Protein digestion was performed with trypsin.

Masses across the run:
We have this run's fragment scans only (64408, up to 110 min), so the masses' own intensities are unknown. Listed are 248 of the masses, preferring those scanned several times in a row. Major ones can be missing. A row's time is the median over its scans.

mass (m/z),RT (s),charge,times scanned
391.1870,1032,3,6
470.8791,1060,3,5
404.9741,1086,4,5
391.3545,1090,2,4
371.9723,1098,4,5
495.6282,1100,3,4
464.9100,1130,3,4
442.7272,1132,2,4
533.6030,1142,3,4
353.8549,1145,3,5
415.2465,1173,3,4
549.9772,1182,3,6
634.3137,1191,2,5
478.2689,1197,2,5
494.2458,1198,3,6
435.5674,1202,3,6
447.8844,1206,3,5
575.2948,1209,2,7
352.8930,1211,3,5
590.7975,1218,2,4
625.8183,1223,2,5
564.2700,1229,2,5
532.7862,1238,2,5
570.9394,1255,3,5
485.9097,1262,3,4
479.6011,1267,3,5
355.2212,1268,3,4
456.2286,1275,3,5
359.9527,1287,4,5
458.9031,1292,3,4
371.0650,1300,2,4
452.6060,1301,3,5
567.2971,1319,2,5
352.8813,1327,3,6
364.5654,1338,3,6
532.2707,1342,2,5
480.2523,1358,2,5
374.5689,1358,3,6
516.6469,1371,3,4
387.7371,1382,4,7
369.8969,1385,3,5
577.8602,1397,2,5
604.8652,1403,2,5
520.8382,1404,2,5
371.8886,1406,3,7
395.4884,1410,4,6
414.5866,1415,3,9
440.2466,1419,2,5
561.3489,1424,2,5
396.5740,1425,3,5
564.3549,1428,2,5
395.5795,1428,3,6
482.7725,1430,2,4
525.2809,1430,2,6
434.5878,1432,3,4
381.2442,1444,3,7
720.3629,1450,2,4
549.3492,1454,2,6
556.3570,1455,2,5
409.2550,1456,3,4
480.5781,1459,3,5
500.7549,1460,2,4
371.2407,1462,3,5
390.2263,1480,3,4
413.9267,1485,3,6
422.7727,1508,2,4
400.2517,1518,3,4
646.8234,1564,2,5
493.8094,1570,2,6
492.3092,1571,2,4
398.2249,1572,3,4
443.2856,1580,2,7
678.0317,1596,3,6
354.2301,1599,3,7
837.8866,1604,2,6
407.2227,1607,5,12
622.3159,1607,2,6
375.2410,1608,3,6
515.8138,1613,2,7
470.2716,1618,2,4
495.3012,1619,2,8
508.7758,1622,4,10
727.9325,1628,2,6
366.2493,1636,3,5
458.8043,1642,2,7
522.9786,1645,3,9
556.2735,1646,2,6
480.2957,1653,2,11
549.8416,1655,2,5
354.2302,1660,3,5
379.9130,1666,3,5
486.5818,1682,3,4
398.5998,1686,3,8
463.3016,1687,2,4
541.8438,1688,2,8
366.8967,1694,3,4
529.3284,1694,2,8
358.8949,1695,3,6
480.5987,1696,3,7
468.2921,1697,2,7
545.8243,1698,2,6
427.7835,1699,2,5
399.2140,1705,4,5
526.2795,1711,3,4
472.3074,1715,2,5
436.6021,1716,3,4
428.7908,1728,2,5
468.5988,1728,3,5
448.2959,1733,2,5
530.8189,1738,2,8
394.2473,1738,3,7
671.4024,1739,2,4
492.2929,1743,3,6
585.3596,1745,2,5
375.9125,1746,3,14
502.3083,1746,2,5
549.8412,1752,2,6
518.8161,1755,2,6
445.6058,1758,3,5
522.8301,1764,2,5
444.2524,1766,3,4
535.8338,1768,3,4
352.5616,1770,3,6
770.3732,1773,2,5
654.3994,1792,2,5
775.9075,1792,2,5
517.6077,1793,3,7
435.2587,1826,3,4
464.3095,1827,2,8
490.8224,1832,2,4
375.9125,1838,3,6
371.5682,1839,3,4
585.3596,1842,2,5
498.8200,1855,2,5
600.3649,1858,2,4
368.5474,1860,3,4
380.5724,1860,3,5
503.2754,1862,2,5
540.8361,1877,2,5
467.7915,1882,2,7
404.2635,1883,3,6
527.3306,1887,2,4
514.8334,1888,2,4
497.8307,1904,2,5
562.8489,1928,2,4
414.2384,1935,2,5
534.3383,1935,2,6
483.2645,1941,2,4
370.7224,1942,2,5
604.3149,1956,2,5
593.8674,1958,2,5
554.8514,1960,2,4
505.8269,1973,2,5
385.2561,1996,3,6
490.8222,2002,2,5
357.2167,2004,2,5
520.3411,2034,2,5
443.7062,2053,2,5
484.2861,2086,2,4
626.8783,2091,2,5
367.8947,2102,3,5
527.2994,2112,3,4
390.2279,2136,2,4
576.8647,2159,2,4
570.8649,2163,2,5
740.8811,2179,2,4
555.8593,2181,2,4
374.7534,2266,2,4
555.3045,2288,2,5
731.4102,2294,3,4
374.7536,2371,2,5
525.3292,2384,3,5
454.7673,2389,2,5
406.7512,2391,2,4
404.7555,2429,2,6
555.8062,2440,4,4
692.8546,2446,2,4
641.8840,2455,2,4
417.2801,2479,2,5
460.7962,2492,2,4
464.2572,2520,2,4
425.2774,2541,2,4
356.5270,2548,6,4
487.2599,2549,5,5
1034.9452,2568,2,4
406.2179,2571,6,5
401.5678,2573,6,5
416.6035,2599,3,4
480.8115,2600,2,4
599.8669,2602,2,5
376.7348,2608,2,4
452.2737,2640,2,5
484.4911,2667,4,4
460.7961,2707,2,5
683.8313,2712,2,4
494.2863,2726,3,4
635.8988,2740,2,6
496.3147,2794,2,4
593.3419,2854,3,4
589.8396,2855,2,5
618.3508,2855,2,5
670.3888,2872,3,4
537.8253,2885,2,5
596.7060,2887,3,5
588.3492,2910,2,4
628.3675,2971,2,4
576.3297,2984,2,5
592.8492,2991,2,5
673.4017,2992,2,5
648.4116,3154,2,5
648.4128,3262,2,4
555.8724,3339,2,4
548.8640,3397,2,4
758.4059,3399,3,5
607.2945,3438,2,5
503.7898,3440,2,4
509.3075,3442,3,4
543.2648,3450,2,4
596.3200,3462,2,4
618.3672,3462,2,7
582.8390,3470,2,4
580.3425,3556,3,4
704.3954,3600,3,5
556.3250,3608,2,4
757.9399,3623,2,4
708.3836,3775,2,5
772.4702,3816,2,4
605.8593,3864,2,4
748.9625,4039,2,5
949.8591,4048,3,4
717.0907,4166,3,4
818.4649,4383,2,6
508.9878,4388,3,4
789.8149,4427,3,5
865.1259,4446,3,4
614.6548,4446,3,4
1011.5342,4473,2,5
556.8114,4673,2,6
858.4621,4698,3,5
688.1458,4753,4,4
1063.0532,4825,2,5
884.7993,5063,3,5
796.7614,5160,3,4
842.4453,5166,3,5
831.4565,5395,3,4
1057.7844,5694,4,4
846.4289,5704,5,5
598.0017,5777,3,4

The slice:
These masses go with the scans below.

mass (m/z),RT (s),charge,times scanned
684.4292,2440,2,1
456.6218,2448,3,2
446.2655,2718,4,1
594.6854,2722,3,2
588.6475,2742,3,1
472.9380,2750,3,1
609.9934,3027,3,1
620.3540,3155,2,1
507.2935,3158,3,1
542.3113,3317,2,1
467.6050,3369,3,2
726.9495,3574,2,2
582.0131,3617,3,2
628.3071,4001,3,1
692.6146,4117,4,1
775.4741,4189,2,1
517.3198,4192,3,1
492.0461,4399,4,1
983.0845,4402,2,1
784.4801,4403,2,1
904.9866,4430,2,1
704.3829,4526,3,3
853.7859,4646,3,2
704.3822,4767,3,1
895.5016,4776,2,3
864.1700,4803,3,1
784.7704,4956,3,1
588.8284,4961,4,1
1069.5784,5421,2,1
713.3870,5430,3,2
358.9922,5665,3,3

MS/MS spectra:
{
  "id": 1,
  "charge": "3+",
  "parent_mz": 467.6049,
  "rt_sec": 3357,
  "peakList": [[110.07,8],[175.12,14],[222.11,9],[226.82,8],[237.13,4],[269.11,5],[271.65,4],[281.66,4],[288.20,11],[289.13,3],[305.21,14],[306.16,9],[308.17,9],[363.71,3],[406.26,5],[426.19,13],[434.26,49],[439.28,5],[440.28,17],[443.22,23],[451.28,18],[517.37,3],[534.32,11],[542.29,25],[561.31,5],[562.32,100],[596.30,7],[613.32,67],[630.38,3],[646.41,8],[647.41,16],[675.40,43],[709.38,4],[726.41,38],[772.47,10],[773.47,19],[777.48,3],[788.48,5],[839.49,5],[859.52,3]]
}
Best hit: (tmtpro)-EQILAVHMR
Conf.: confident
Labelled peaks: 110.07 -> immonium H | 175.12 -> y(1) | 222.11 -> y(3) 2+ | 237.13 -> VH internal | 269.11 -> HM internal | 271.65 -> y(4) 2+ | 289.13 -> y(2)-NH3 | 305.21 -> tag ion | 306.16 -> y(2) | 308.17 -> AVH internal | 363.71 -> y(6) 2+ | 406.26 -> a(1) | 426.19 -> y(3)-NH3 | 434.26 -> b(1) | 443.22 -> y(3) | 534.32 -> a(2) | 542.29 -> y(4) | 562.32 -> b(2) | 596.30 -> y(5)-NH3 | 613.32 -> y(5) | 647.41 -> a(3) | 675.40 -> b(3) | 709.38 -> y(6)-NH3 | 726.41 -> y(6) | 788.48 -> b(4) | 839.49 -> y(7) | 859.52 -> b(5)

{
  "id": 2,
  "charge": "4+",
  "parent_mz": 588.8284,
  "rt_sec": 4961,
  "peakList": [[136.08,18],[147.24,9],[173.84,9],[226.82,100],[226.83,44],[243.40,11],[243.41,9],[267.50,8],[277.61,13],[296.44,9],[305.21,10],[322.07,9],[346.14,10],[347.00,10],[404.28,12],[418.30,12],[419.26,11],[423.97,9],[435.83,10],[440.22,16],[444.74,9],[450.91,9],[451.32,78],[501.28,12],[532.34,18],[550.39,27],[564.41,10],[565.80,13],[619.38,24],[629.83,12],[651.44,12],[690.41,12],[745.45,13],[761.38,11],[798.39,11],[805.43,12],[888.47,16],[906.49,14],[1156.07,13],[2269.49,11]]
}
Best hit: (tmtpro)-VGGTADTIEQVYYTVK(tmtpro)
Conf.: confident
Labelled peaks: 136.08 -> immonium Y | 305.21 -> tag ion | 404.28 -> b(1) | 451.32 -> y(1) | 550.39 -> y(2) | 619.38 -> b(4) | 651.44 -> y(3) | 690.41 -> b(5) | 805.43 -> b(6) | 888.47 -> b(7)-H2O | 906.49 -> b(7)

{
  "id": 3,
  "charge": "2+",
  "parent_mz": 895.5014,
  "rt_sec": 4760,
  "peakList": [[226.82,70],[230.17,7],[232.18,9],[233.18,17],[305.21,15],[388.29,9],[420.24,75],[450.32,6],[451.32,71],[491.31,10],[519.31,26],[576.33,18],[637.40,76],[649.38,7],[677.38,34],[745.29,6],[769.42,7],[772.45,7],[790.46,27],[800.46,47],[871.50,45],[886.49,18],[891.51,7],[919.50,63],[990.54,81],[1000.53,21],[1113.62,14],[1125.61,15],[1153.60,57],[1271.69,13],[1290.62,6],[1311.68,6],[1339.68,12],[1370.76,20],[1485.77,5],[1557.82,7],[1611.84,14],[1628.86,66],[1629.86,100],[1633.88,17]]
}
Best hit: (tmtpro)-DVGTLEAYWK(tmtpro)
Conf.: confident
Labelled peaks: 305.21 -> tag ion | 420.24 -> b(1) | 451.32 -> y(1) | 491.31 -> a(2) | 519.31 -> b(2) | 576.33 -> b(3) | 637.40 -> y(2) | 649.38 -> a(4) | 677.38 -> b(4) | 772.45 -> b(5)-H2O | 790.46 -> b(5) | 800.46 -> y(3) | 871.50 -> y(4) | 886.49 -> parent-H2O 2+ | 891.51 -> a(6) | 919.50 -> b(6) | 990.54 -> b(7) | 1000.53 -> y(5) | 1113.62 -> y(6) | 1125.61 -> a(8) | 1153.60 -> b(8) | 1271.69 -> y(8) | 1311.68 -> a(9) | 1339.68 -> b(9) | 1370.76 -> y(9)

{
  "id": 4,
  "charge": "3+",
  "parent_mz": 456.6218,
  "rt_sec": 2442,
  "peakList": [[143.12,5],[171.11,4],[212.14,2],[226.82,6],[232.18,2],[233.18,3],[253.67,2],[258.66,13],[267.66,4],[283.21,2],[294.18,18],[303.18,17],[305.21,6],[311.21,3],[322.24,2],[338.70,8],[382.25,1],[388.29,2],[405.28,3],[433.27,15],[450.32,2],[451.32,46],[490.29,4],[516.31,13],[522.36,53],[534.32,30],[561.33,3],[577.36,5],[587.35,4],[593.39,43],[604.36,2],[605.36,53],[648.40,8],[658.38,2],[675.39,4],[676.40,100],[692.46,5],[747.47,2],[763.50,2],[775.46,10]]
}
Best hit: (tmtpro)-QTAAVAAK(tmtpro)
Conf.: confident
Labelled peaks: 143.12 -> AV-CO internal | 171.11 -> AV internal | 305.21 -> tag ion | 405.28 -> a(1) | 433.27 -> b(1) | 451.32 -> y(1) | 516.31 -> b(2)-H2O | 522.36 -> y(2) | 534.32 -> b(2) | 577.36 -> a(3) | 587.35 -> b(3)-H2O | 593.39 -> y(3) | 605.36 -> b(3) | 648.40 -> a(4) | 658.38 -> b(4)-H2O | 676.40 -> b(4) | 692.46 -> y(4) | 747.47 -> a(5) | 763.50 -> y(5) | 775.46 -> b(5)

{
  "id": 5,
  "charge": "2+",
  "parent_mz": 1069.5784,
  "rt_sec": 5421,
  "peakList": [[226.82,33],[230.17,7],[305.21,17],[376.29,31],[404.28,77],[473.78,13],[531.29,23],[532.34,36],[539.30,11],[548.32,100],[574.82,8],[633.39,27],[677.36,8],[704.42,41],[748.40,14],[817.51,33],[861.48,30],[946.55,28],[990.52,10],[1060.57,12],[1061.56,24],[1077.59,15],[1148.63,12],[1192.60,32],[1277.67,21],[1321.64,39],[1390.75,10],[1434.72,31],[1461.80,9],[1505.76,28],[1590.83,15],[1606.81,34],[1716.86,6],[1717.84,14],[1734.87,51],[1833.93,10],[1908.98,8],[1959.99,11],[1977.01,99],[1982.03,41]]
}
Best hit: (tmtpro)-VQTAIEMAEIAEPYIR
Conf.: confident
Labelled peaks: 305.21 -> tag ion | 376.29 -> a(1) | 404.28 -> b(1) | 532.34 -> b(2) | 548.32 -> y(4) | 633.39 -> b(3) | 677.36 -> y(5) | 704.42 -> b(4) | 748.40 -> y(6) | 817.51 -> b(5) | 861.48 -> y(7) | 946.55 -> b(6) | 990.52 -> y(8) | 1060.57 -> parent-H2O 2+ | 1061.56 -> y(9) | 1077.59 -> b(7) | 1148.63 -> b(8) | 1192.60 -> y(10) | 1277.67 -> b(9) | 1321.64 -> y(11) | 1390.75 -> b(10) | 1434.72 -> y(12) | 1461.80 -> b(11) | 1505.76 -> y(13) | 1590.83 -> b(12) | 1606.81 -> y(14) | 1716.86 -> y(15)-H2O | 1717.84 -> y(15)-NH3 | 1734.87 -> y(15) | 1833.93 -> b(14)-NH3

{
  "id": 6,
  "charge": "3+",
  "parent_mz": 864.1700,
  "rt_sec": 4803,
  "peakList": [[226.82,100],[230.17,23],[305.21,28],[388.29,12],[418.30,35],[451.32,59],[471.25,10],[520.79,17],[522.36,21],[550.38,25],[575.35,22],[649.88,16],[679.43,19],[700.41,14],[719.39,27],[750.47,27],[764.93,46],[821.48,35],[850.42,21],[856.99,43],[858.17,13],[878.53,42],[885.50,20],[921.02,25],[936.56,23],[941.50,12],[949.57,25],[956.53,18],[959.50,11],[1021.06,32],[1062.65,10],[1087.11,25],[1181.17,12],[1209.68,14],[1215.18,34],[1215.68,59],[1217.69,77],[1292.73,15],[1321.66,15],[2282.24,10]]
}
Best hit: (tmtpro)-IGEDFK(tmtpro)TELAGAAEVK(tmtpro)
Conf.: confident
Labelled peaks: 305.21 -> tag ion | 418.30 -> b(1) | 451.32 -> y(1) | 550.38 -> y(2) | 649.88 -> b(6) 2+ | 679.43 -> y(3) | 700.41 -> b(7) 2+ | 719.39 -> b(4) | 750.47 -> y(4) | 764.93 -> b(8) 2+ | 821.48 -> b(9) 2+ | 856.99 -> b(10) 2+ | 858.17 -> parent-H2O 3+ | 878.53 -> y(6) | 885.50 -> b(11) 2+ | 921.02 -> b(12) 2+ | 936.56 -> y(12) 2+ | 949.57 -> y(7) | 956.53 -> b(13) 2+ | 1021.06 -> b(14) 2+ | 1062.65 -> y(8) | 1087.11 -> y(15) 2+ | 1292.73 -> y(10)

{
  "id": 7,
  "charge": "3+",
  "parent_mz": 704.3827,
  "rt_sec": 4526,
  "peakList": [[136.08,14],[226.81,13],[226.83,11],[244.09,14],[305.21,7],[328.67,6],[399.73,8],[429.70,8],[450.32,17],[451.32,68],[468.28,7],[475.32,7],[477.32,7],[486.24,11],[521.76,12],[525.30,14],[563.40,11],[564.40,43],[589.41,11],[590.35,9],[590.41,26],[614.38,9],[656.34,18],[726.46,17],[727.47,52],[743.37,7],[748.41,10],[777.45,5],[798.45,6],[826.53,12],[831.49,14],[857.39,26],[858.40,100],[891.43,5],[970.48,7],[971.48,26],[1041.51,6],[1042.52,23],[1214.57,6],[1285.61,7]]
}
Best hit: (tmtpro)-YGMSDLAN(deam)GAVYIK(tmtpro)
Conf.: probable
Labelled peaks: 136.08 -> immonium Y | 244.09 -> AN(deam)G internal | 305.21 -> tag ion | 451.32 -> y(1) | 468.28 -> b(1) | 525.30 -> b(2) | 564.40 -> y(2) | 656.34 -> b(3) | 727.47 -> y(3) | 743.37 -> b(4) | 826.53 -> y(4) | 858.40 -> b(5) | 971.48 -> b(6) | 1042.52 -> b(7) | 1214.57 -> b(9) | 1285.61 -> b(10)

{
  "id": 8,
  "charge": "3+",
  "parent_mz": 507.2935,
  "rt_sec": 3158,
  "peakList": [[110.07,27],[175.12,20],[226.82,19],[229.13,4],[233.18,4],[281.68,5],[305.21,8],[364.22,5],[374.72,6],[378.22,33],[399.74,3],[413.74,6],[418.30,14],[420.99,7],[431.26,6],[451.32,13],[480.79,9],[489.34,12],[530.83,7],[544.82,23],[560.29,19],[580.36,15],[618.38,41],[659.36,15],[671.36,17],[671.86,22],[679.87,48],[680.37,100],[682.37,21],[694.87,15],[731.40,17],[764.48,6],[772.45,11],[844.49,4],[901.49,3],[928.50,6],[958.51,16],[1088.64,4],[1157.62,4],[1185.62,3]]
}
Best hit: (tmtpro)-TRGELVQWAR
Conf.: confident
Labelled peaks: 175.12 -> y(1) | 229.13 -> y(2)-NH3 | 281.68 -> b(2) 2+ | 305.21 -> tag ion | 374.72 -> b(4) 2+ | 431.26 -> b(5) 2+ | 480.79 -> b(6) 2+ | 544.82 -> b(7) 2+ | 560.29 -> y(4) | 659.36 -> y(5) | 731.40 -> b(4)-NH3 | 772.45 -> y(6) | 844.49 -> b(5)-NH3 | 901.49 -> y(7) | 958.51 -> y(8) | 1088.64 -> b(7)

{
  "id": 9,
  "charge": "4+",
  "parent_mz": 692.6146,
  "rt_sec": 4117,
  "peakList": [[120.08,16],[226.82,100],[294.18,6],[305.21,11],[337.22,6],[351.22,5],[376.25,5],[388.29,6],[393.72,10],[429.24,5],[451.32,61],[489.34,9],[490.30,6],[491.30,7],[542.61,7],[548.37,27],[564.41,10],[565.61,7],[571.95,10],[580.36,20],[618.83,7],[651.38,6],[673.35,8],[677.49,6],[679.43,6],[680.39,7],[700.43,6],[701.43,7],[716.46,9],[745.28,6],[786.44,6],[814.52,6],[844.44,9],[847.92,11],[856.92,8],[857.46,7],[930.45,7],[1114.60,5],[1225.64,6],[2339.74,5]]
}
Best hit: (tmtpro)-MADQLVHHPYESFAASVEK(tmtpro)
Conf.: probable
Labelled peaks: 120.08 -> immonium F | 305.21 -> tag ion | 451.32 -> y(1) | 542.61 -> b(11) 3+ | 580.36 -> y(2) | 618.83 -> b(8) 2+ | 679.43 -> y(3) | 847.92 -> b(12)-H2O 2+ | 856.92 -> b(12) 2+ | 930.45 -> b(13) 2+

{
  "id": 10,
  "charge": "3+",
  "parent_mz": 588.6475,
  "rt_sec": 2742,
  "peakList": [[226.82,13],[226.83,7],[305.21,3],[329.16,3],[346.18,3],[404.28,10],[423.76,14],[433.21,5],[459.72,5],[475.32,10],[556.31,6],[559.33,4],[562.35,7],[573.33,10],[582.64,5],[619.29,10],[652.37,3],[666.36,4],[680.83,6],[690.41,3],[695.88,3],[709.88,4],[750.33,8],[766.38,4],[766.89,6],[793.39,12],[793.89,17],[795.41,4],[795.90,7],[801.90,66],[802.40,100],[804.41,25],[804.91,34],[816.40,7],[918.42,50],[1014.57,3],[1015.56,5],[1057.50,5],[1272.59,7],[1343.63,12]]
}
Best hit: (tmtpro)-VASQRPAMWSNGR
Conf.: confident
Labelled peaks: 305.21 -> tag ion | 329.16 -> y(3)-NH3 | 346.18 -> y(3) | 404.28 -> b(1) | 423.76 -> b(5) 2+ | 433.21 -> y(4) | 459.72 -> y(8) 2+ | 475.32 -> b(2) | 562.35 -> b(3) | 573.33 -> b(8) 2+ | 582.64 -> parent-H2O 3+ | 619.29 -> y(5) | 666.36 -> b(9) 2+ | 680.83 -> y(12) 2+ | 690.41 -> b(4) | 709.88 -> b(10) 2+ | 750.33 -> y(6) | 766.89 -> b(11) 2+ | 795.41 -> b(12) 2+ | 918.42 -> y(8) | 1057.50 -> y(9)-NH3 | 1272.59 -> y(11)-NH3 | 1343.63 -> y(12)-NH3

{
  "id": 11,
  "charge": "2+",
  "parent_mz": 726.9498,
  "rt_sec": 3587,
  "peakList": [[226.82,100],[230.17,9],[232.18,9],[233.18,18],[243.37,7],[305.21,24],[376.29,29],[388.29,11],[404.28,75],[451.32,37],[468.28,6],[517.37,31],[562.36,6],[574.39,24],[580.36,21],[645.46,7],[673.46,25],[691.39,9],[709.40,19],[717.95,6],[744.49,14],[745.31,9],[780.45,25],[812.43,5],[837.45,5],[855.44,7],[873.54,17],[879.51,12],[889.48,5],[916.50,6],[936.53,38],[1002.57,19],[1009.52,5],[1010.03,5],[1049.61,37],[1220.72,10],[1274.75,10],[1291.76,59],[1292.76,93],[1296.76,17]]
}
Best hit: (tmtpro)-VIGVAEEK(tmtpro)
Conf.: confident
Labelled peaks: 305.21 -> tag ion | 376.29 -> a(1) | 404.28 -> b(1) | 451.32 -> y(1) | 517.37 -> b(2) | 562.36 -> y(2)-H2O | 574.39 -> b(3) | 580.36 -> y(2) | 645.46 -> a(4) | 673.46 -> b(4) | 691.39 -> y(3)-H2O | 709.40 -> y(3) | 717.95 -> parent-H2O 2+ | 744.49 -> b(5) | 780.45 -> y(4) | 873.54 -> b(6) | 879.51 -> y(5) | 936.53 -> y(6) | 1002.57 -> b(7) | 1049.61 -> y(7)

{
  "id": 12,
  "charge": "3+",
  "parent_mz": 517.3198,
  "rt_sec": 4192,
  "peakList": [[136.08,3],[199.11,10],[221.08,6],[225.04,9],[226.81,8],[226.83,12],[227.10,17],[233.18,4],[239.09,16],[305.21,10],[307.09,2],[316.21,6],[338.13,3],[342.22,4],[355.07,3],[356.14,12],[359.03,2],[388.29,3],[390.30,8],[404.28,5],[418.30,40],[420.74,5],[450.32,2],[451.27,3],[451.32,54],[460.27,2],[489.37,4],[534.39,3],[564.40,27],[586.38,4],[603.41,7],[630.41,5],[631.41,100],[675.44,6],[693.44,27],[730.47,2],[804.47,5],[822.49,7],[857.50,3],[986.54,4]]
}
Best hit: (tmtpro)-LVNPEELK(tmtpro)
Conf.: confident
Labelled peaks: 199.11 -> PE-CO internal | 227.10 -> PE internal | 305.21 -> tag ion | 338.13 -> PEE-H2O internal | 356.14 -> PEE internal | 390.30 -> a(1) | 418.30 -> b(1) | 451.27 -> y(5)-H2O 2+ | 451.32 -> y(1) | 460.27 -> y(5) 2+ | 489.37 -> a(2) | 564.40 -> y(2) | 603.41 -> a(3) | 631.41 -> b(3) | 675.44 -> y(3)-H2O | 693.44 -> y(3) | 804.47 -> y(4)-H2O | 822.49 -> y(4) | 857.50 -> b(5) | 986.54 -> b(6)

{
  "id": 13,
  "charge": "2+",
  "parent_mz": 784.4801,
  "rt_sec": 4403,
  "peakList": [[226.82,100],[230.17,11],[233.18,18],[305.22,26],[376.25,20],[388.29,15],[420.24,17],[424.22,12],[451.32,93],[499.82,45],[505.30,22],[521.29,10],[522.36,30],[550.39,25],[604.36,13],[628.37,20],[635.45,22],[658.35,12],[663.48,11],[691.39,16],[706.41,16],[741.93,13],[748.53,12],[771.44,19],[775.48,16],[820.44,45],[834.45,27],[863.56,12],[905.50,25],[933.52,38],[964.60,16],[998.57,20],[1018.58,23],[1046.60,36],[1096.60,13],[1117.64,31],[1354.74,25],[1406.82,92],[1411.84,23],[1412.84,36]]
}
Best hit: (tmtpro)-DTLAEALVK(tmtpro)
Conf.: probable
Labelled peaks: 305.22 -> tag ion | 420.24 -> b(1) | 451.32 -> y(1) | 521.29 -> b(2) | 550.39 -> y(2) | 663.48 -> y(3) | 775.48 -> parent-H2O 2+ | 834.45 -> b(5) | 863.56 -> y(5) | 905.50 -> b(6) | 1018.58 -> b(7) | 1117.64 -> b(8)
Likely also present: (tmtpro)-AEVSELLAK(tmtpro)/2 at m/z 784.48, with 505.30 -> b(2) | 522.36 -> y(2) | 604.36 -> b(3) | 635.45 -> y(3) | 691.39 -> b(4) | 748.53 -> y(4) | 820.44 -> b(5) | 933.52 -> b(6) | 964.60 -> y(6)

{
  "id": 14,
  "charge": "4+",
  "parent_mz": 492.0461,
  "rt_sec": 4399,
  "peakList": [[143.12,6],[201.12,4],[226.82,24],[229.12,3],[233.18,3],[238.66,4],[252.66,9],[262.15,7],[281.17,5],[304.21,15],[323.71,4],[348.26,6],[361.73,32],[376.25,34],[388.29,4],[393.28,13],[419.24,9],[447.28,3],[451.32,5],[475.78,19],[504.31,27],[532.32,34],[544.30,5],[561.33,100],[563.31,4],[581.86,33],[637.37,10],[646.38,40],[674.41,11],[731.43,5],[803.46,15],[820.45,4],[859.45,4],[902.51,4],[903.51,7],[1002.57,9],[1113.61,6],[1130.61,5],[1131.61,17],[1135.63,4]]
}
Best hit: (tmtpro)-AQGIEVLLDDRK(tmtpro)
Conf.: confident
Labelled peaks: 201.12 -> EV-CO internal | 229.12 -> EV internal | 304.21 -> y(2) 2+ | 348.26 -> a(1) | 361.73 -> y(3) 2+ | 376.25 -> b(1) | 419.24 -> y(4) 2+ | 451.32 -> y(1) | 475.78 -> y(5) 2+ | 504.31 -> b(2) | 532.32 -> y(6) 2+ | 544.30 -> b(3)-NH3 | 561.33 -> b(3) | 581.86 -> y(7) 2+ | 637.37 -> y(8)-H2O 2+ | 646.38 -> y(8) 2+ | 674.41 -> b(4) | 731.43 -> y(10) 2+ | 803.46 -> b(5) | 820.45 -> y(4)-NH3

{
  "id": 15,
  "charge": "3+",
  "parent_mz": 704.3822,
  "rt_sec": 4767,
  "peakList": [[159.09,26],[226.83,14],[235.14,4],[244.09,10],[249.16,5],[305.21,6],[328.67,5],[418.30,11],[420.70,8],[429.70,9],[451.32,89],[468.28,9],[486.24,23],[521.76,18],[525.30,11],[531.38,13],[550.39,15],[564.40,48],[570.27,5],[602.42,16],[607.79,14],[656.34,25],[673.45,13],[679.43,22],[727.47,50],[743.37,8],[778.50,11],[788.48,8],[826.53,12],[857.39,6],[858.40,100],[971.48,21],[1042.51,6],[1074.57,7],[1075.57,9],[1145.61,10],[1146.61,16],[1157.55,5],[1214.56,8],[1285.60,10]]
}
The same precursor as scan 7, but 4 min later. Recurring here: scan 7's b(6), b(7), b(9), b(10), y(1), y(2), y(3) and y(4).
Best hit: (tmtpro)-YGMSDLAN(deam)GAVYIK(tmtpro)
Conf.: confident
Labelled peaks: 244.09 -> AN(deam)G internal | 305.21 -> tag ion | 451.32 -> y(1) | 468.28 -> b(1) | 525.30 -> b(2) | 564.40 -> y(2) | 656.34 -> b(3) | 727.47 -> y(3) | 743.37 -> b(4) | 826.53 -> y(4) | 858.40 -> b(5) | 971.48 -> b(6) | 1042.51 -> b(7) | 1157.55 -> b(8) | 1214.56 -> b(9) | 1285.60 -> b(10)

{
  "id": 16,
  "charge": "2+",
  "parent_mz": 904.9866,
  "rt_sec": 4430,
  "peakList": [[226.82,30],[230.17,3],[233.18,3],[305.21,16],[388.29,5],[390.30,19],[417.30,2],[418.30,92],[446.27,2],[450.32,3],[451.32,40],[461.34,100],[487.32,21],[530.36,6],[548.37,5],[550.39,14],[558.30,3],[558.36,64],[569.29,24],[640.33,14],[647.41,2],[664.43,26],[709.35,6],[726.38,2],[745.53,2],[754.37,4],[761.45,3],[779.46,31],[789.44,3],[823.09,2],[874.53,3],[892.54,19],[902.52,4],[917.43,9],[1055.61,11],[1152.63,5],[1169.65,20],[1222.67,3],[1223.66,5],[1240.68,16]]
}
Best hit: (tmtpro)-LC(triox)ANYIDNVK(tmtpro)
Conf.: probable
Labelled peaks: 305.21 -> tag ion | 390.30 -> a(1) | 418.30 -> b(1) | 451.32 -> y(1) | 550.39 -> y(2) | 569.29 -> b(2) | 640.33 -> b(3) | 647.41 -> y(3)-NH3 | 664.43 -> y(3) | 726.38 -> a(4) | 754.37 -> b(4) | 761.45 -> y(4)-H2O | 779.46 -> y(4) | 874.53 -> y(5)-H2O | 892.54 -> y(5) | 917.43 -> b(5) | 1055.61 -> y(6) | 1152.63 -> y(7)-NH3 | 1169.65 -> y(7) | 1222.67 -> y(8)-H2O | 1223.66 -> y(8)-NH3 | 1240.68 -> y(8)

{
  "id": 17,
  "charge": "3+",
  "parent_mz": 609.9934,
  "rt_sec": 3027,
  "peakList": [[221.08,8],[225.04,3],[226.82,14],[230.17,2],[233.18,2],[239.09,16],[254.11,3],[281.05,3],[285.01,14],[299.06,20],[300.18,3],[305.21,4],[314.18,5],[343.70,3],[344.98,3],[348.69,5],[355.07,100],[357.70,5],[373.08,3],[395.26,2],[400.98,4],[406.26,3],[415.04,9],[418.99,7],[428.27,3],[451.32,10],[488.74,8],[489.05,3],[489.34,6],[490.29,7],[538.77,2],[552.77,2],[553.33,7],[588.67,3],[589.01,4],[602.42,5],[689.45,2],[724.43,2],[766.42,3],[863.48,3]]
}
Best hit: (tmtpro)-ANHSFDQLC(cam)K(tmtpro)
Conf.: probable
Labelled peaks: 305.21 -> tag ion | 314.18 -> b(3) 2+ | 348.69 -> b(4)-H2O 2+ | 357.70 -> b(4) 2+ | 451.32 -> y(1) | 488.74 -> b(6) 2+ | 490.29 -> b(2) | 552.77 -> b(7) 2+ | 724.43 -> y(3)

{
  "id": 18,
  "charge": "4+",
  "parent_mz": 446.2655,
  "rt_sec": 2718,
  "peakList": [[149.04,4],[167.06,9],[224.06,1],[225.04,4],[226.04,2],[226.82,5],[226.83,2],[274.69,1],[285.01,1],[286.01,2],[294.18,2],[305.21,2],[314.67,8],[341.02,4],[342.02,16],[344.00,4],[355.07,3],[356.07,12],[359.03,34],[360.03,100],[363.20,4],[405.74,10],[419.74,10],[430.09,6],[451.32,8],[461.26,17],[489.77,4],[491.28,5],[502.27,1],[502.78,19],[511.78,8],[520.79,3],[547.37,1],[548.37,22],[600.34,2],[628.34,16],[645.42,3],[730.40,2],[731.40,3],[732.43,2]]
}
Best hit: (tmtpro)-ADHPLTTPPPK(tmtpro)
Conf.: confident
Labelled peaks: 274.69 -> y(2) 2+ | 305.21 -> tag ion | 314.67 -> b(3) 2+ | 363.20 -> b(4) 2+ | 419.74 -> b(5) 2+ | 451.32 -> y(1) | 461.26 -> b(6)-H2O 2+ | 491.28 -> b(2) | 511.78 -> b(7)-H2O 2+ | 520.79 -> b(7) 2+ | 548.37 -> y(2) | 600.34 -> a(3) | 628.34 -> b(3) | 645.42 -> y(3)

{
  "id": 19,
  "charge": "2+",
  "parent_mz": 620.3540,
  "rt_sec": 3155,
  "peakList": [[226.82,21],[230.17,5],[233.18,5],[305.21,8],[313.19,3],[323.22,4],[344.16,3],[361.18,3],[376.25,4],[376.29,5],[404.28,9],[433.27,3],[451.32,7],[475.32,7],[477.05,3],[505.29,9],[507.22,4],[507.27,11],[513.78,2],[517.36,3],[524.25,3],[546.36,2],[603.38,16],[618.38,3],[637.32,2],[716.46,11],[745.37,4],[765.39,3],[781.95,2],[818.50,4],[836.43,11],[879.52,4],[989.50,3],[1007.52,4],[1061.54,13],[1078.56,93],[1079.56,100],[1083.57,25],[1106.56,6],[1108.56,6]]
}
Best hit: (tmtpro)-VAQLYGER
Conf.: confident
Labelled peaks: 305.21 -> tag ion | 344.16 -> y(3)-NH3 | 361.18 -> y(3) | 376.29 -> a(1) | 404.28 -> b(1) | 475.32 -> b(2) | 507.22 -> y(4)-NH3 | 524.25 -> y(4) | 603.38 -> b(3) | 637.32 -> y(5) | 716.46 -> b(4) | 765.39 -> y(6) | 836.43 -> y(7) | 879.52 -> b(5)

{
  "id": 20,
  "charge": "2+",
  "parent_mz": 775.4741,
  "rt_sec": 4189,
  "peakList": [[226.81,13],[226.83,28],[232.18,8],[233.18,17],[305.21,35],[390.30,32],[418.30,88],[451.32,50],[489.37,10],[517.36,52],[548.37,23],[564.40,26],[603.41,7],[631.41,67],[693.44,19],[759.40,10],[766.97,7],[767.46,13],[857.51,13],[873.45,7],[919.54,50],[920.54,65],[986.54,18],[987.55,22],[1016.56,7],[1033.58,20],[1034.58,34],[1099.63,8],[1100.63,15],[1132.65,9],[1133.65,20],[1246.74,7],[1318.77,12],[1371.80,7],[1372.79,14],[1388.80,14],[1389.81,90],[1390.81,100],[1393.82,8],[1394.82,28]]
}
The same neutral mass as scan 12, at another charge and at about the same time. Shared peaks include scan 12's b(1), b(3), b(5), b(6), y(1), y(2) and y(3).
Best hit: (tmtpro)-LVNPEELK(tmtpro)
Conf.: confident
Labelled peaks: 305.21 -> tag ion | 390.30 -> a(1) | 418.30 -> b(1) | 451.32 -> y(1) | 489.37 -> a(2) | 517.36 -> b(2) | 564.40 -> y(2) | 603.41 -> a(3) | 631.41 -> b(3) | 693.44 -> y(3) | 766.97 -> parent-NH3 2+ | 767.46 -> parent-NH3 2+ isotope | 857.51 -> b(5) | 919.54 -> y(5) | 986.54 -> b(6) | 987.55 -> b(6) isotope | 1016.56 -> y(6)-NH3 | 1033.58 -> y(6) | 1099.63 -> b(7) | 1132.65 -> y(7)

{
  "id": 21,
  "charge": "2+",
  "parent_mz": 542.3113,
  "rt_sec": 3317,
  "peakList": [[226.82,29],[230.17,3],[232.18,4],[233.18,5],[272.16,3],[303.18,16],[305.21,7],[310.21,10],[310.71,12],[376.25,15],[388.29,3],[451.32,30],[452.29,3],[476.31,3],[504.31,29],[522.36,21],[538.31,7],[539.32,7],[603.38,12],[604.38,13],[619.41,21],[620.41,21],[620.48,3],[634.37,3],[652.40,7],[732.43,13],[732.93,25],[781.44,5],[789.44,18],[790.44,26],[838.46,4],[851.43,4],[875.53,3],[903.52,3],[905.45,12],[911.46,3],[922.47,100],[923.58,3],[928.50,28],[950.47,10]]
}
Best hit: (tmtpro)-FSIEGAR
Conf.: probable
Labelled peaks: 303.18 -> y(3) | 305.21 -> tag ion | 452.29 -> b(1) | 539.32 -> b(2) | 652.40 -> b(3) | 781.44 -> b(4) | 838.46 -> b(5)

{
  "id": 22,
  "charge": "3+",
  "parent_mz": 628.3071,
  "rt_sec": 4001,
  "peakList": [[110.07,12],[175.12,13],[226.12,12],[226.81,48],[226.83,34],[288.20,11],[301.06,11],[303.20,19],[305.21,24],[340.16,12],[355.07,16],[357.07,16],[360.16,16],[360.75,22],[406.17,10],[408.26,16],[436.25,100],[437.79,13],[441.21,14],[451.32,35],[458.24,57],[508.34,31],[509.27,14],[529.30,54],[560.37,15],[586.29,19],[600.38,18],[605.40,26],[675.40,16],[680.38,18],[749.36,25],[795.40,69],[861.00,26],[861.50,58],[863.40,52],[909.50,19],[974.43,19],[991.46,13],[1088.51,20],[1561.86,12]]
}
Best hit: (tmtpro)-MPFDPQNYQPGER
Conf.: confident
Labelled peaks: 175.12 -> y(1) | 226.12 -> PQ internal | 305.21 -> tag ion | 340.16 -> PQN internal | 360.16 -> PFD internal | 406.17 -> QNY internal | 408.26 -> a(1) | 436.25 -> b(1) | 441.21 -> y(4)-NH3 | 458.24 -> y(4) | 586.29 -> y(5) | 680.38 -> b(3) | 749.36 -> y(6) | 795.40 -> b(4) | 863.40 -> y(7) | 974.43 -> y(8)-NH3 | 991.46 -> y(8) | 1088.51 -> y(9)

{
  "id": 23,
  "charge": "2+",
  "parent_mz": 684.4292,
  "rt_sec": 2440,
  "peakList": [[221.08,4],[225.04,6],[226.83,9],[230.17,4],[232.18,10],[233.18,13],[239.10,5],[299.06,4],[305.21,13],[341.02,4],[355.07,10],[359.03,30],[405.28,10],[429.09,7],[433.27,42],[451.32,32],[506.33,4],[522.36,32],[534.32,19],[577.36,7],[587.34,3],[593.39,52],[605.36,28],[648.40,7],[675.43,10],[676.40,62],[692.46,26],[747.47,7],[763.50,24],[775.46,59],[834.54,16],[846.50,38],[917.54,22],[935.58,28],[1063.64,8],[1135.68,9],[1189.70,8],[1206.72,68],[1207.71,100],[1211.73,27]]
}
The same neutral mass as scan 4, at another charge and at about the same time. Shared peaks include scan 4's b(3), b(4), b(5), y(1), y(2), y(3), y(4) and y(5).
Best hit: (tmtpro)-QTAAVAAK(tmtpro)
Conf.: confident
Labelled peaks: 305.21 -> tag ion | 405.28 -> a(1) | 433.27 -> b(1) | 451.32 -> y(1) | 506.33 -> a(2) | 522.36 -> y(2) | 534.32 -> b(2) | 577.36 -> a(3) | 587.34 -> b(3)-H2O | 593.39 -> y(3) | 605.36 -> b(3) | 648.40 -> a(4) | 675.43 -> parent-H2O 2+ | 676.40 -> b(4) | 692.46 -> y(4) | 747.47 -> a(5) | 763.50 -> y(5) | 775.46 -> b(5) | 834.54 -> y(6) | 846.50 -> b(6) | 917.54 -> b(7) | 935.58 -> y(7)

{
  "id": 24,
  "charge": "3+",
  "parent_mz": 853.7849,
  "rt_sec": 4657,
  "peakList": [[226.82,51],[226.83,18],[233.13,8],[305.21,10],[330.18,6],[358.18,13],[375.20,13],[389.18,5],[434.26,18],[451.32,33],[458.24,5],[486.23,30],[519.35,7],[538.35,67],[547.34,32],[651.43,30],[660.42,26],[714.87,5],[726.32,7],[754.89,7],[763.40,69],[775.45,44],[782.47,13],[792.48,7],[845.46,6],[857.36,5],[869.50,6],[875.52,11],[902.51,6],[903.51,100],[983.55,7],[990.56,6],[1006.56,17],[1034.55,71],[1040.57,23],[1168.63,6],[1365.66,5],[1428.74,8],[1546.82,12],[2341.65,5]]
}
Best hit: (tmtpro)-EILDQMPPYQGGGSMISK(tmtpro)
Conf.: confident
Labelled peaks: 305.21 -> tag ion | 358.18 -> PPY internal | 389.18 -> PYQ internal | 434.26 -> b(1) | 451.32 -> y(1) | 486.23 -> PPYQ internal | 519.35 -> a(2) | 538.35 -> y(2) | 547.34 -> b(2) | 651.43 -> y(3) | 660.42 -> b(3) | 714.87 -> y(11) 2+ | 754.89 -> y(12)-NH3 2+ | 763.40 -> y(12) 2+ | 775.45 -> b(4) | 782.47 -> y(4) | 869.50 -> y(5) | 875.52 -> a(5) | 903.51 -> b(5) | 983.55 -> y(7) | 1006.56 -> a(6) | 1034.55 -> b(6) | 1040.57 -> y(8) | 1168.63 -> y(9) | 1428.74 -> y(11)

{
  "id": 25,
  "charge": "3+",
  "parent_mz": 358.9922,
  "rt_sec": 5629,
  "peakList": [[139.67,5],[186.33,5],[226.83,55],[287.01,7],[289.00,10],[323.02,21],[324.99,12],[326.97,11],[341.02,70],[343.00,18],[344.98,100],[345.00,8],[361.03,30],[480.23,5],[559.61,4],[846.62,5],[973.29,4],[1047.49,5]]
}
Best hit: no reliable match

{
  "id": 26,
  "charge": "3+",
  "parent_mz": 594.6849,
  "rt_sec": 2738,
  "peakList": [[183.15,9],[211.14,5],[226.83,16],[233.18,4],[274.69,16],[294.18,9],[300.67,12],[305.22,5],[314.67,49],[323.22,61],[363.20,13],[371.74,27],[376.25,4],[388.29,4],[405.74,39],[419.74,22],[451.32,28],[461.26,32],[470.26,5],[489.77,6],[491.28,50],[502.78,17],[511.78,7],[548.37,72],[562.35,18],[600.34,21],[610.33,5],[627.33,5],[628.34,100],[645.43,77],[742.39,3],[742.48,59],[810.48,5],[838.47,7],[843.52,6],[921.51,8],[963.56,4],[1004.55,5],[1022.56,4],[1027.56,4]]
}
The same neutral mass as scan 18, in a different charge state and at about the same time. Recurring here: that scan's b(3), b(3) 2+, b(4) 2+, b(5) 2+, y(1), y(2), y(2) 2+ and y(3).
Best hit: (tmtpro)-ADHPLTTPPPK(tmtpro)
Conf.: confident
Labelled peaks: 183.15 -> PL-CO internal | 211.14 -> PL internal | 274.69 -> y(2) 2+ | 305.22 -> tag ion | 314.67 -> b(3) 2+ | 323.22 -> y(3) 2+ | 363.20 -> b(4) 2+ | 371.74 -> y(4) 2+ | 376.25 -> b(1) | 419.74 -> b(5) 2+ | 451.32 -> y(1) | 461.26 -> b(6)-H2O 2+ | 470.26 -> b(6) 2+ | 491.28 -> b(2) | 511.78 -> b(7)-H2O 2+ | 548.37 -> y(2) | 600.34 -> a(3) | 610.33 -> b(3)-H2O | 628.34 -> b(3) | 645.43 -> y(3) | 742.48 -> y(4) | 810.48 -> a(5) | 838.47 -> b(5) | 843.52 -> y(5) | 921.51 -> b(6)-H2O | 1022.56 -> b(7)-H2O

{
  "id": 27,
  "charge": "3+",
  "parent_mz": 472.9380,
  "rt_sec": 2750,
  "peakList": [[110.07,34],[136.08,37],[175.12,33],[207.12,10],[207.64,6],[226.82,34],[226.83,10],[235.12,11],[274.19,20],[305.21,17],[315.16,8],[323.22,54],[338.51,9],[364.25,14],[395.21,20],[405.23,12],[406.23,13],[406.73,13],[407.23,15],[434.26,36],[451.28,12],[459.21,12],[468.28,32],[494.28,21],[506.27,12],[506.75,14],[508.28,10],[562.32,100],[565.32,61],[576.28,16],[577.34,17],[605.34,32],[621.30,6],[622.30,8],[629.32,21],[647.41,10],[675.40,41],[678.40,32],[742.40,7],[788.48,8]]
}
Relative to scan 1, this peptide measures about 16.00 Da heavier. The peaks in common include that scan's b(1), b(2), b(3), b(4) and y(1). Shifted by that mass: scan 1's y(3) to 459.21, y(5) to 629.32, y(6) to 742.40.
Best hit: (tmtpro)-EQILAVHM(ox)R
Conf.: confident
Labelled peaks: 110.07 -> immonium H | 175.12 -> y(1) | 305.21 -> tag ion | 315.16 -> y(5) 2+ | 395.21 -> y(3)-CH4SO | 434.26 -> b(1) | 459.21 -> y(3) | 494.28 -> y(4)-CH4SO | 562.32 -> b(2) | 565.32 -> y(5)-CH4SO | 629.32 -> y(5) | 647.41 -> a(3) | 675.40 -> b(3) | 678.40 -> y(6)-CH4SO | 742.40 -> y(6) | 788.48 -> b(4)

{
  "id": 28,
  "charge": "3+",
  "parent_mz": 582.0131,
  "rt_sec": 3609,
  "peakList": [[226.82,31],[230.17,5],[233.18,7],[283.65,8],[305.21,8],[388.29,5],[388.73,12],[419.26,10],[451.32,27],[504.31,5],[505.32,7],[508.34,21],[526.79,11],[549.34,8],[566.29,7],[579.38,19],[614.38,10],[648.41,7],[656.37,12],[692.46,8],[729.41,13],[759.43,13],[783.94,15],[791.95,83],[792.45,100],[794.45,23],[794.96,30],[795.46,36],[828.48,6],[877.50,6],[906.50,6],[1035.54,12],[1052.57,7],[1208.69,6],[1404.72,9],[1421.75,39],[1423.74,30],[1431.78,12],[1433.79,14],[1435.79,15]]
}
Best hit: (tmtpro)-TVRDFELAGK(tmtpro)
Conf.: confident
Labelled peaks: 305.21 -> tag ion | 388.73 -> b(4) 2+ | 451.32 -> y(1) | 508.34 -> y(2) | 526.79 -> b(6) 2+ | 579.38 -> y(3) | 692.46 -> y(4) | 759.43 -> b(4)-NH3 | 906.50 -> b(5)-NH3 | 1035.54 -> b(6)-NH3 | 1052.57 -> b(6)

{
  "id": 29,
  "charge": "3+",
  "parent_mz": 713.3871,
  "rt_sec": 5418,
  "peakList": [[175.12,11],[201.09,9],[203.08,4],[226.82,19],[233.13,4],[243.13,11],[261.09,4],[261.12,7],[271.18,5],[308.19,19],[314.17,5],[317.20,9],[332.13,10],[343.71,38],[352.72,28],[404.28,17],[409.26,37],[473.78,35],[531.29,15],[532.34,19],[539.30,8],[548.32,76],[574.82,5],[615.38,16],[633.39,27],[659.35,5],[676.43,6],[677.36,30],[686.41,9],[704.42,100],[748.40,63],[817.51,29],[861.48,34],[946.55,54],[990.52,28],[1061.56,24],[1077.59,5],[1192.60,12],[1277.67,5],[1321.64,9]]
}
Same neutral mass as scan 5, in a different charge state and at about the same time. Shared peaks include scan 5's y(4), y(5), y(6), y(7), y(8), y(9), y(10) and y(11).
Best hit: (tmtpro)-VQTAIEMAEIAEPYIR
Conf.: confident
Labelled peaks: 175.12 -> y(1) | 201.09 -> AE internal | 203.08 -> MA internal | 233.13 -> PY-CO internal | 243.13 -> IE internal | 261.09 -> EM internal | 261.12 -> PY internal | 271.18 -> y(2)-NH3 | 314.17 -> AIE internal | 332.13 -> EMA internal | 404.28 -> b(1) | 532.34 -> b(2) | 548.32 -> y(4) | 615.38 -> b(3)-H2O | 633.39 -> b(3) | 659.35 -> y(5)-H2O | 676.43 -> a(4) | 677.36 -> y(5) | 686.41 -> b(4)-H2O | 704.42 -> b(4) | 748.40 -> y(6) | 817.51 -> b(5) | 861.48 -> y(7) | 946.55 -> b(6) | 990.52 -> y(8) | 1061.56 -> y(9) | 1077.59 -> b(7) | 1192.60 -> y(10) | 1277.67 -> b(9) | 1321.64 -> y(11)

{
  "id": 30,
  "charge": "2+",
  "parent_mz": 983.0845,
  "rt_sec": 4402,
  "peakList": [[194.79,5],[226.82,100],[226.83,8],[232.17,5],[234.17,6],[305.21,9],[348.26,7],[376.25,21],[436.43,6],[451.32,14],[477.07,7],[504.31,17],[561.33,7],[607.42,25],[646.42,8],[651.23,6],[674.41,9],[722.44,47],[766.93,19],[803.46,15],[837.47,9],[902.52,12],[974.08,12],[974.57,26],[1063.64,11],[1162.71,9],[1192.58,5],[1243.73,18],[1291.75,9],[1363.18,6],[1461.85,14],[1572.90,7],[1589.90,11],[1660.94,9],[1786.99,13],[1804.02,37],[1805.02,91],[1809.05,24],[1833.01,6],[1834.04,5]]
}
Same neutral mass as scan 14, at another charge and at about the same time. The peaks in common include that scan's b(1), b(2), b(3), b(4), b(5) and y(1).
Best hit: (tmtpro)-AQGIEVLLDDRK(tmtpro)
Conf.: confident
Labelled peaks: 305.21 -> tag ion | 348.26 -> a(1) | 376.25 -> b(1) | 451.32 -> y(1) | 504.31 -> b(2) | 561.33 -> b(3) | 607.42 -> y(2) | 646.42 -> a(4) | 674.41 -> b(4) | 722.44 -> y(3) | 803.46 -> b(5) | 837.47 -> y(4) | 902.52 -> b(6) | 974.08 -> parent-H2O 2+ | 974.57 -> parent-NH3 2+ | 1063.64 -> y(6) | 1162.71 -> y(7) | 1243.73 -> b(9) | 1291.75 -> y(8) | 1461.85 -> y(10) | 1572.90 -> y(11)-NH3 | 1589.90 -> y(11)

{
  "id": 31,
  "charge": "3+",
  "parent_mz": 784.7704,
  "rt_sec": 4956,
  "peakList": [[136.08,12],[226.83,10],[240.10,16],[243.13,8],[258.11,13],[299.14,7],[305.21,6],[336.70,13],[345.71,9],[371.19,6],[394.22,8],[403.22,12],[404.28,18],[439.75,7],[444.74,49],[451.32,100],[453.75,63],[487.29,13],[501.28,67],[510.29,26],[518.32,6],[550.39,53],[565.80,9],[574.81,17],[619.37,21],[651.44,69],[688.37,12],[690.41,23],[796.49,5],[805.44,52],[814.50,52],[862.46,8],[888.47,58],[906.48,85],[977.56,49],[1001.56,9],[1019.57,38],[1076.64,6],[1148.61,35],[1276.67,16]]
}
Same neutral mass as scan 2, in a different charge state and at about the same time. Shared peaks include that scan's b(1), b(4), b(5), b(6), b(7), y(1), y(2) and y(3).
Best hit: (tmtpro)-VGGTADTIEQVYYTVK(tmtpro)
Conf.: confident
Labelled peaks: 136.08 -> immonium Y | 240.10 -> EQ-H2O internal | 243.13 -> IE internal | 258.11 -> EQ internal | 305.21 -> tag ion | 371.19 -> IEQ internal | 404.28 -> b(1) | 451.32 -> y(1) | 518.32 -> b(3) | 550.39 -> y(2) | 619.37 -> b(4) | 651.44 -> y(3) | 690.41 -> b(5) | 796.49 -> y(4)-H2O | 805.44 -> b(6) | 814.50 -> y(4) | 888.47 -> b(7)-H2O | 906.48 -> b(7) | 977.56 -> y(5) | 1001.56 -> b(8)-H2O | 1019.57 -> b(8) | 1076.64 -> y(6) | 1148.61 -> b(9) | 1276.67 -> b(10)

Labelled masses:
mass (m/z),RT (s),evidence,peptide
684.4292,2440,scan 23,(tmtpro)-QTAAVAAK(tmtpro)
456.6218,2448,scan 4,(tmtpro)-QTAAVAAK(tmtpro)
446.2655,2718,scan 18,(tmtpro)-ADHPLTTPPPK(tmtpro)
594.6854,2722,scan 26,(tmtpro)-ADHPLTTPPPK(tmtpro)
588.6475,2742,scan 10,(tmtpro)-VASQRPAMWSNGR
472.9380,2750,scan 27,(tmtpro)-EQILAVHM(ox)R
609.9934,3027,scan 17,(tmtpro)-ANHSFDQLC(cam)K(tmtpro)
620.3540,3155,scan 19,(tmtpro)-VAQLYGER
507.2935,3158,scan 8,(tmtpro)-TRGELVQWAR
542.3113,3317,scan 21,(tmtpro)-FSIEGAR
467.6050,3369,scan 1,(tmtpro)-EQILAVHMR
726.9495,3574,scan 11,(tmtpro)-VIGVAEEK(tmtpro)
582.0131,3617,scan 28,(tmtpro)-TVRDFELAGK(tmtpro)
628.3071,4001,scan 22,(tmtpro)-MPFDPQNYQPGER
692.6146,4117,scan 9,(tmtpro)-MADQLVHHPYESFAASVEK(tmtpro)
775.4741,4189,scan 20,(tmtpro)-LVNPEELK(tmtpro)
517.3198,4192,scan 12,(tmtpro)-LVNPEELK(tmtpro)
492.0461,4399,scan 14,(tmtpro)-AQGIEVLLDDRK(tmtpro)
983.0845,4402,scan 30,(tmtpro)-AQGIEVLLDDRK(tmtpro)
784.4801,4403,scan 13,(tmtpro)-DTLAEALVK(tmtpro)
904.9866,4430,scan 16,(tmtpro)-LC(triox)ANYIDNVK(tmtpro)
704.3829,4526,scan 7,(tmtpro)-YGMSDLAN(deam)GAVYIK(tmtpro)
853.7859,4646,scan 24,(tmtpro)-EILDQMPPYQGGGSMISK(tmtpro)
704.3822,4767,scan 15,(tmtpro)-YGMSDLAN(deam)GAVYIK(tmtpro)
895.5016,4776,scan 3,(tmtpro)-DVGTLEAYWK(tmtpro)
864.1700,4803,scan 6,(tmtpro)-IGEDFK(tmtpro)TELAGAAEVK(tmtpro)
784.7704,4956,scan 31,(tmtpro)-VGGTADTIEQVYYTVK(tmtpro)
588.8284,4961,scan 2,(tmtpro)-VGGTADTIEQVYYTVK(tmtpro)
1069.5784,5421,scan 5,(tmtpro)-VQTAIEMAEIAEPYIR
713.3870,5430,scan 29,(tmtpro)-VQTAIEMAEIAEPYIR
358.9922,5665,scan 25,not assigned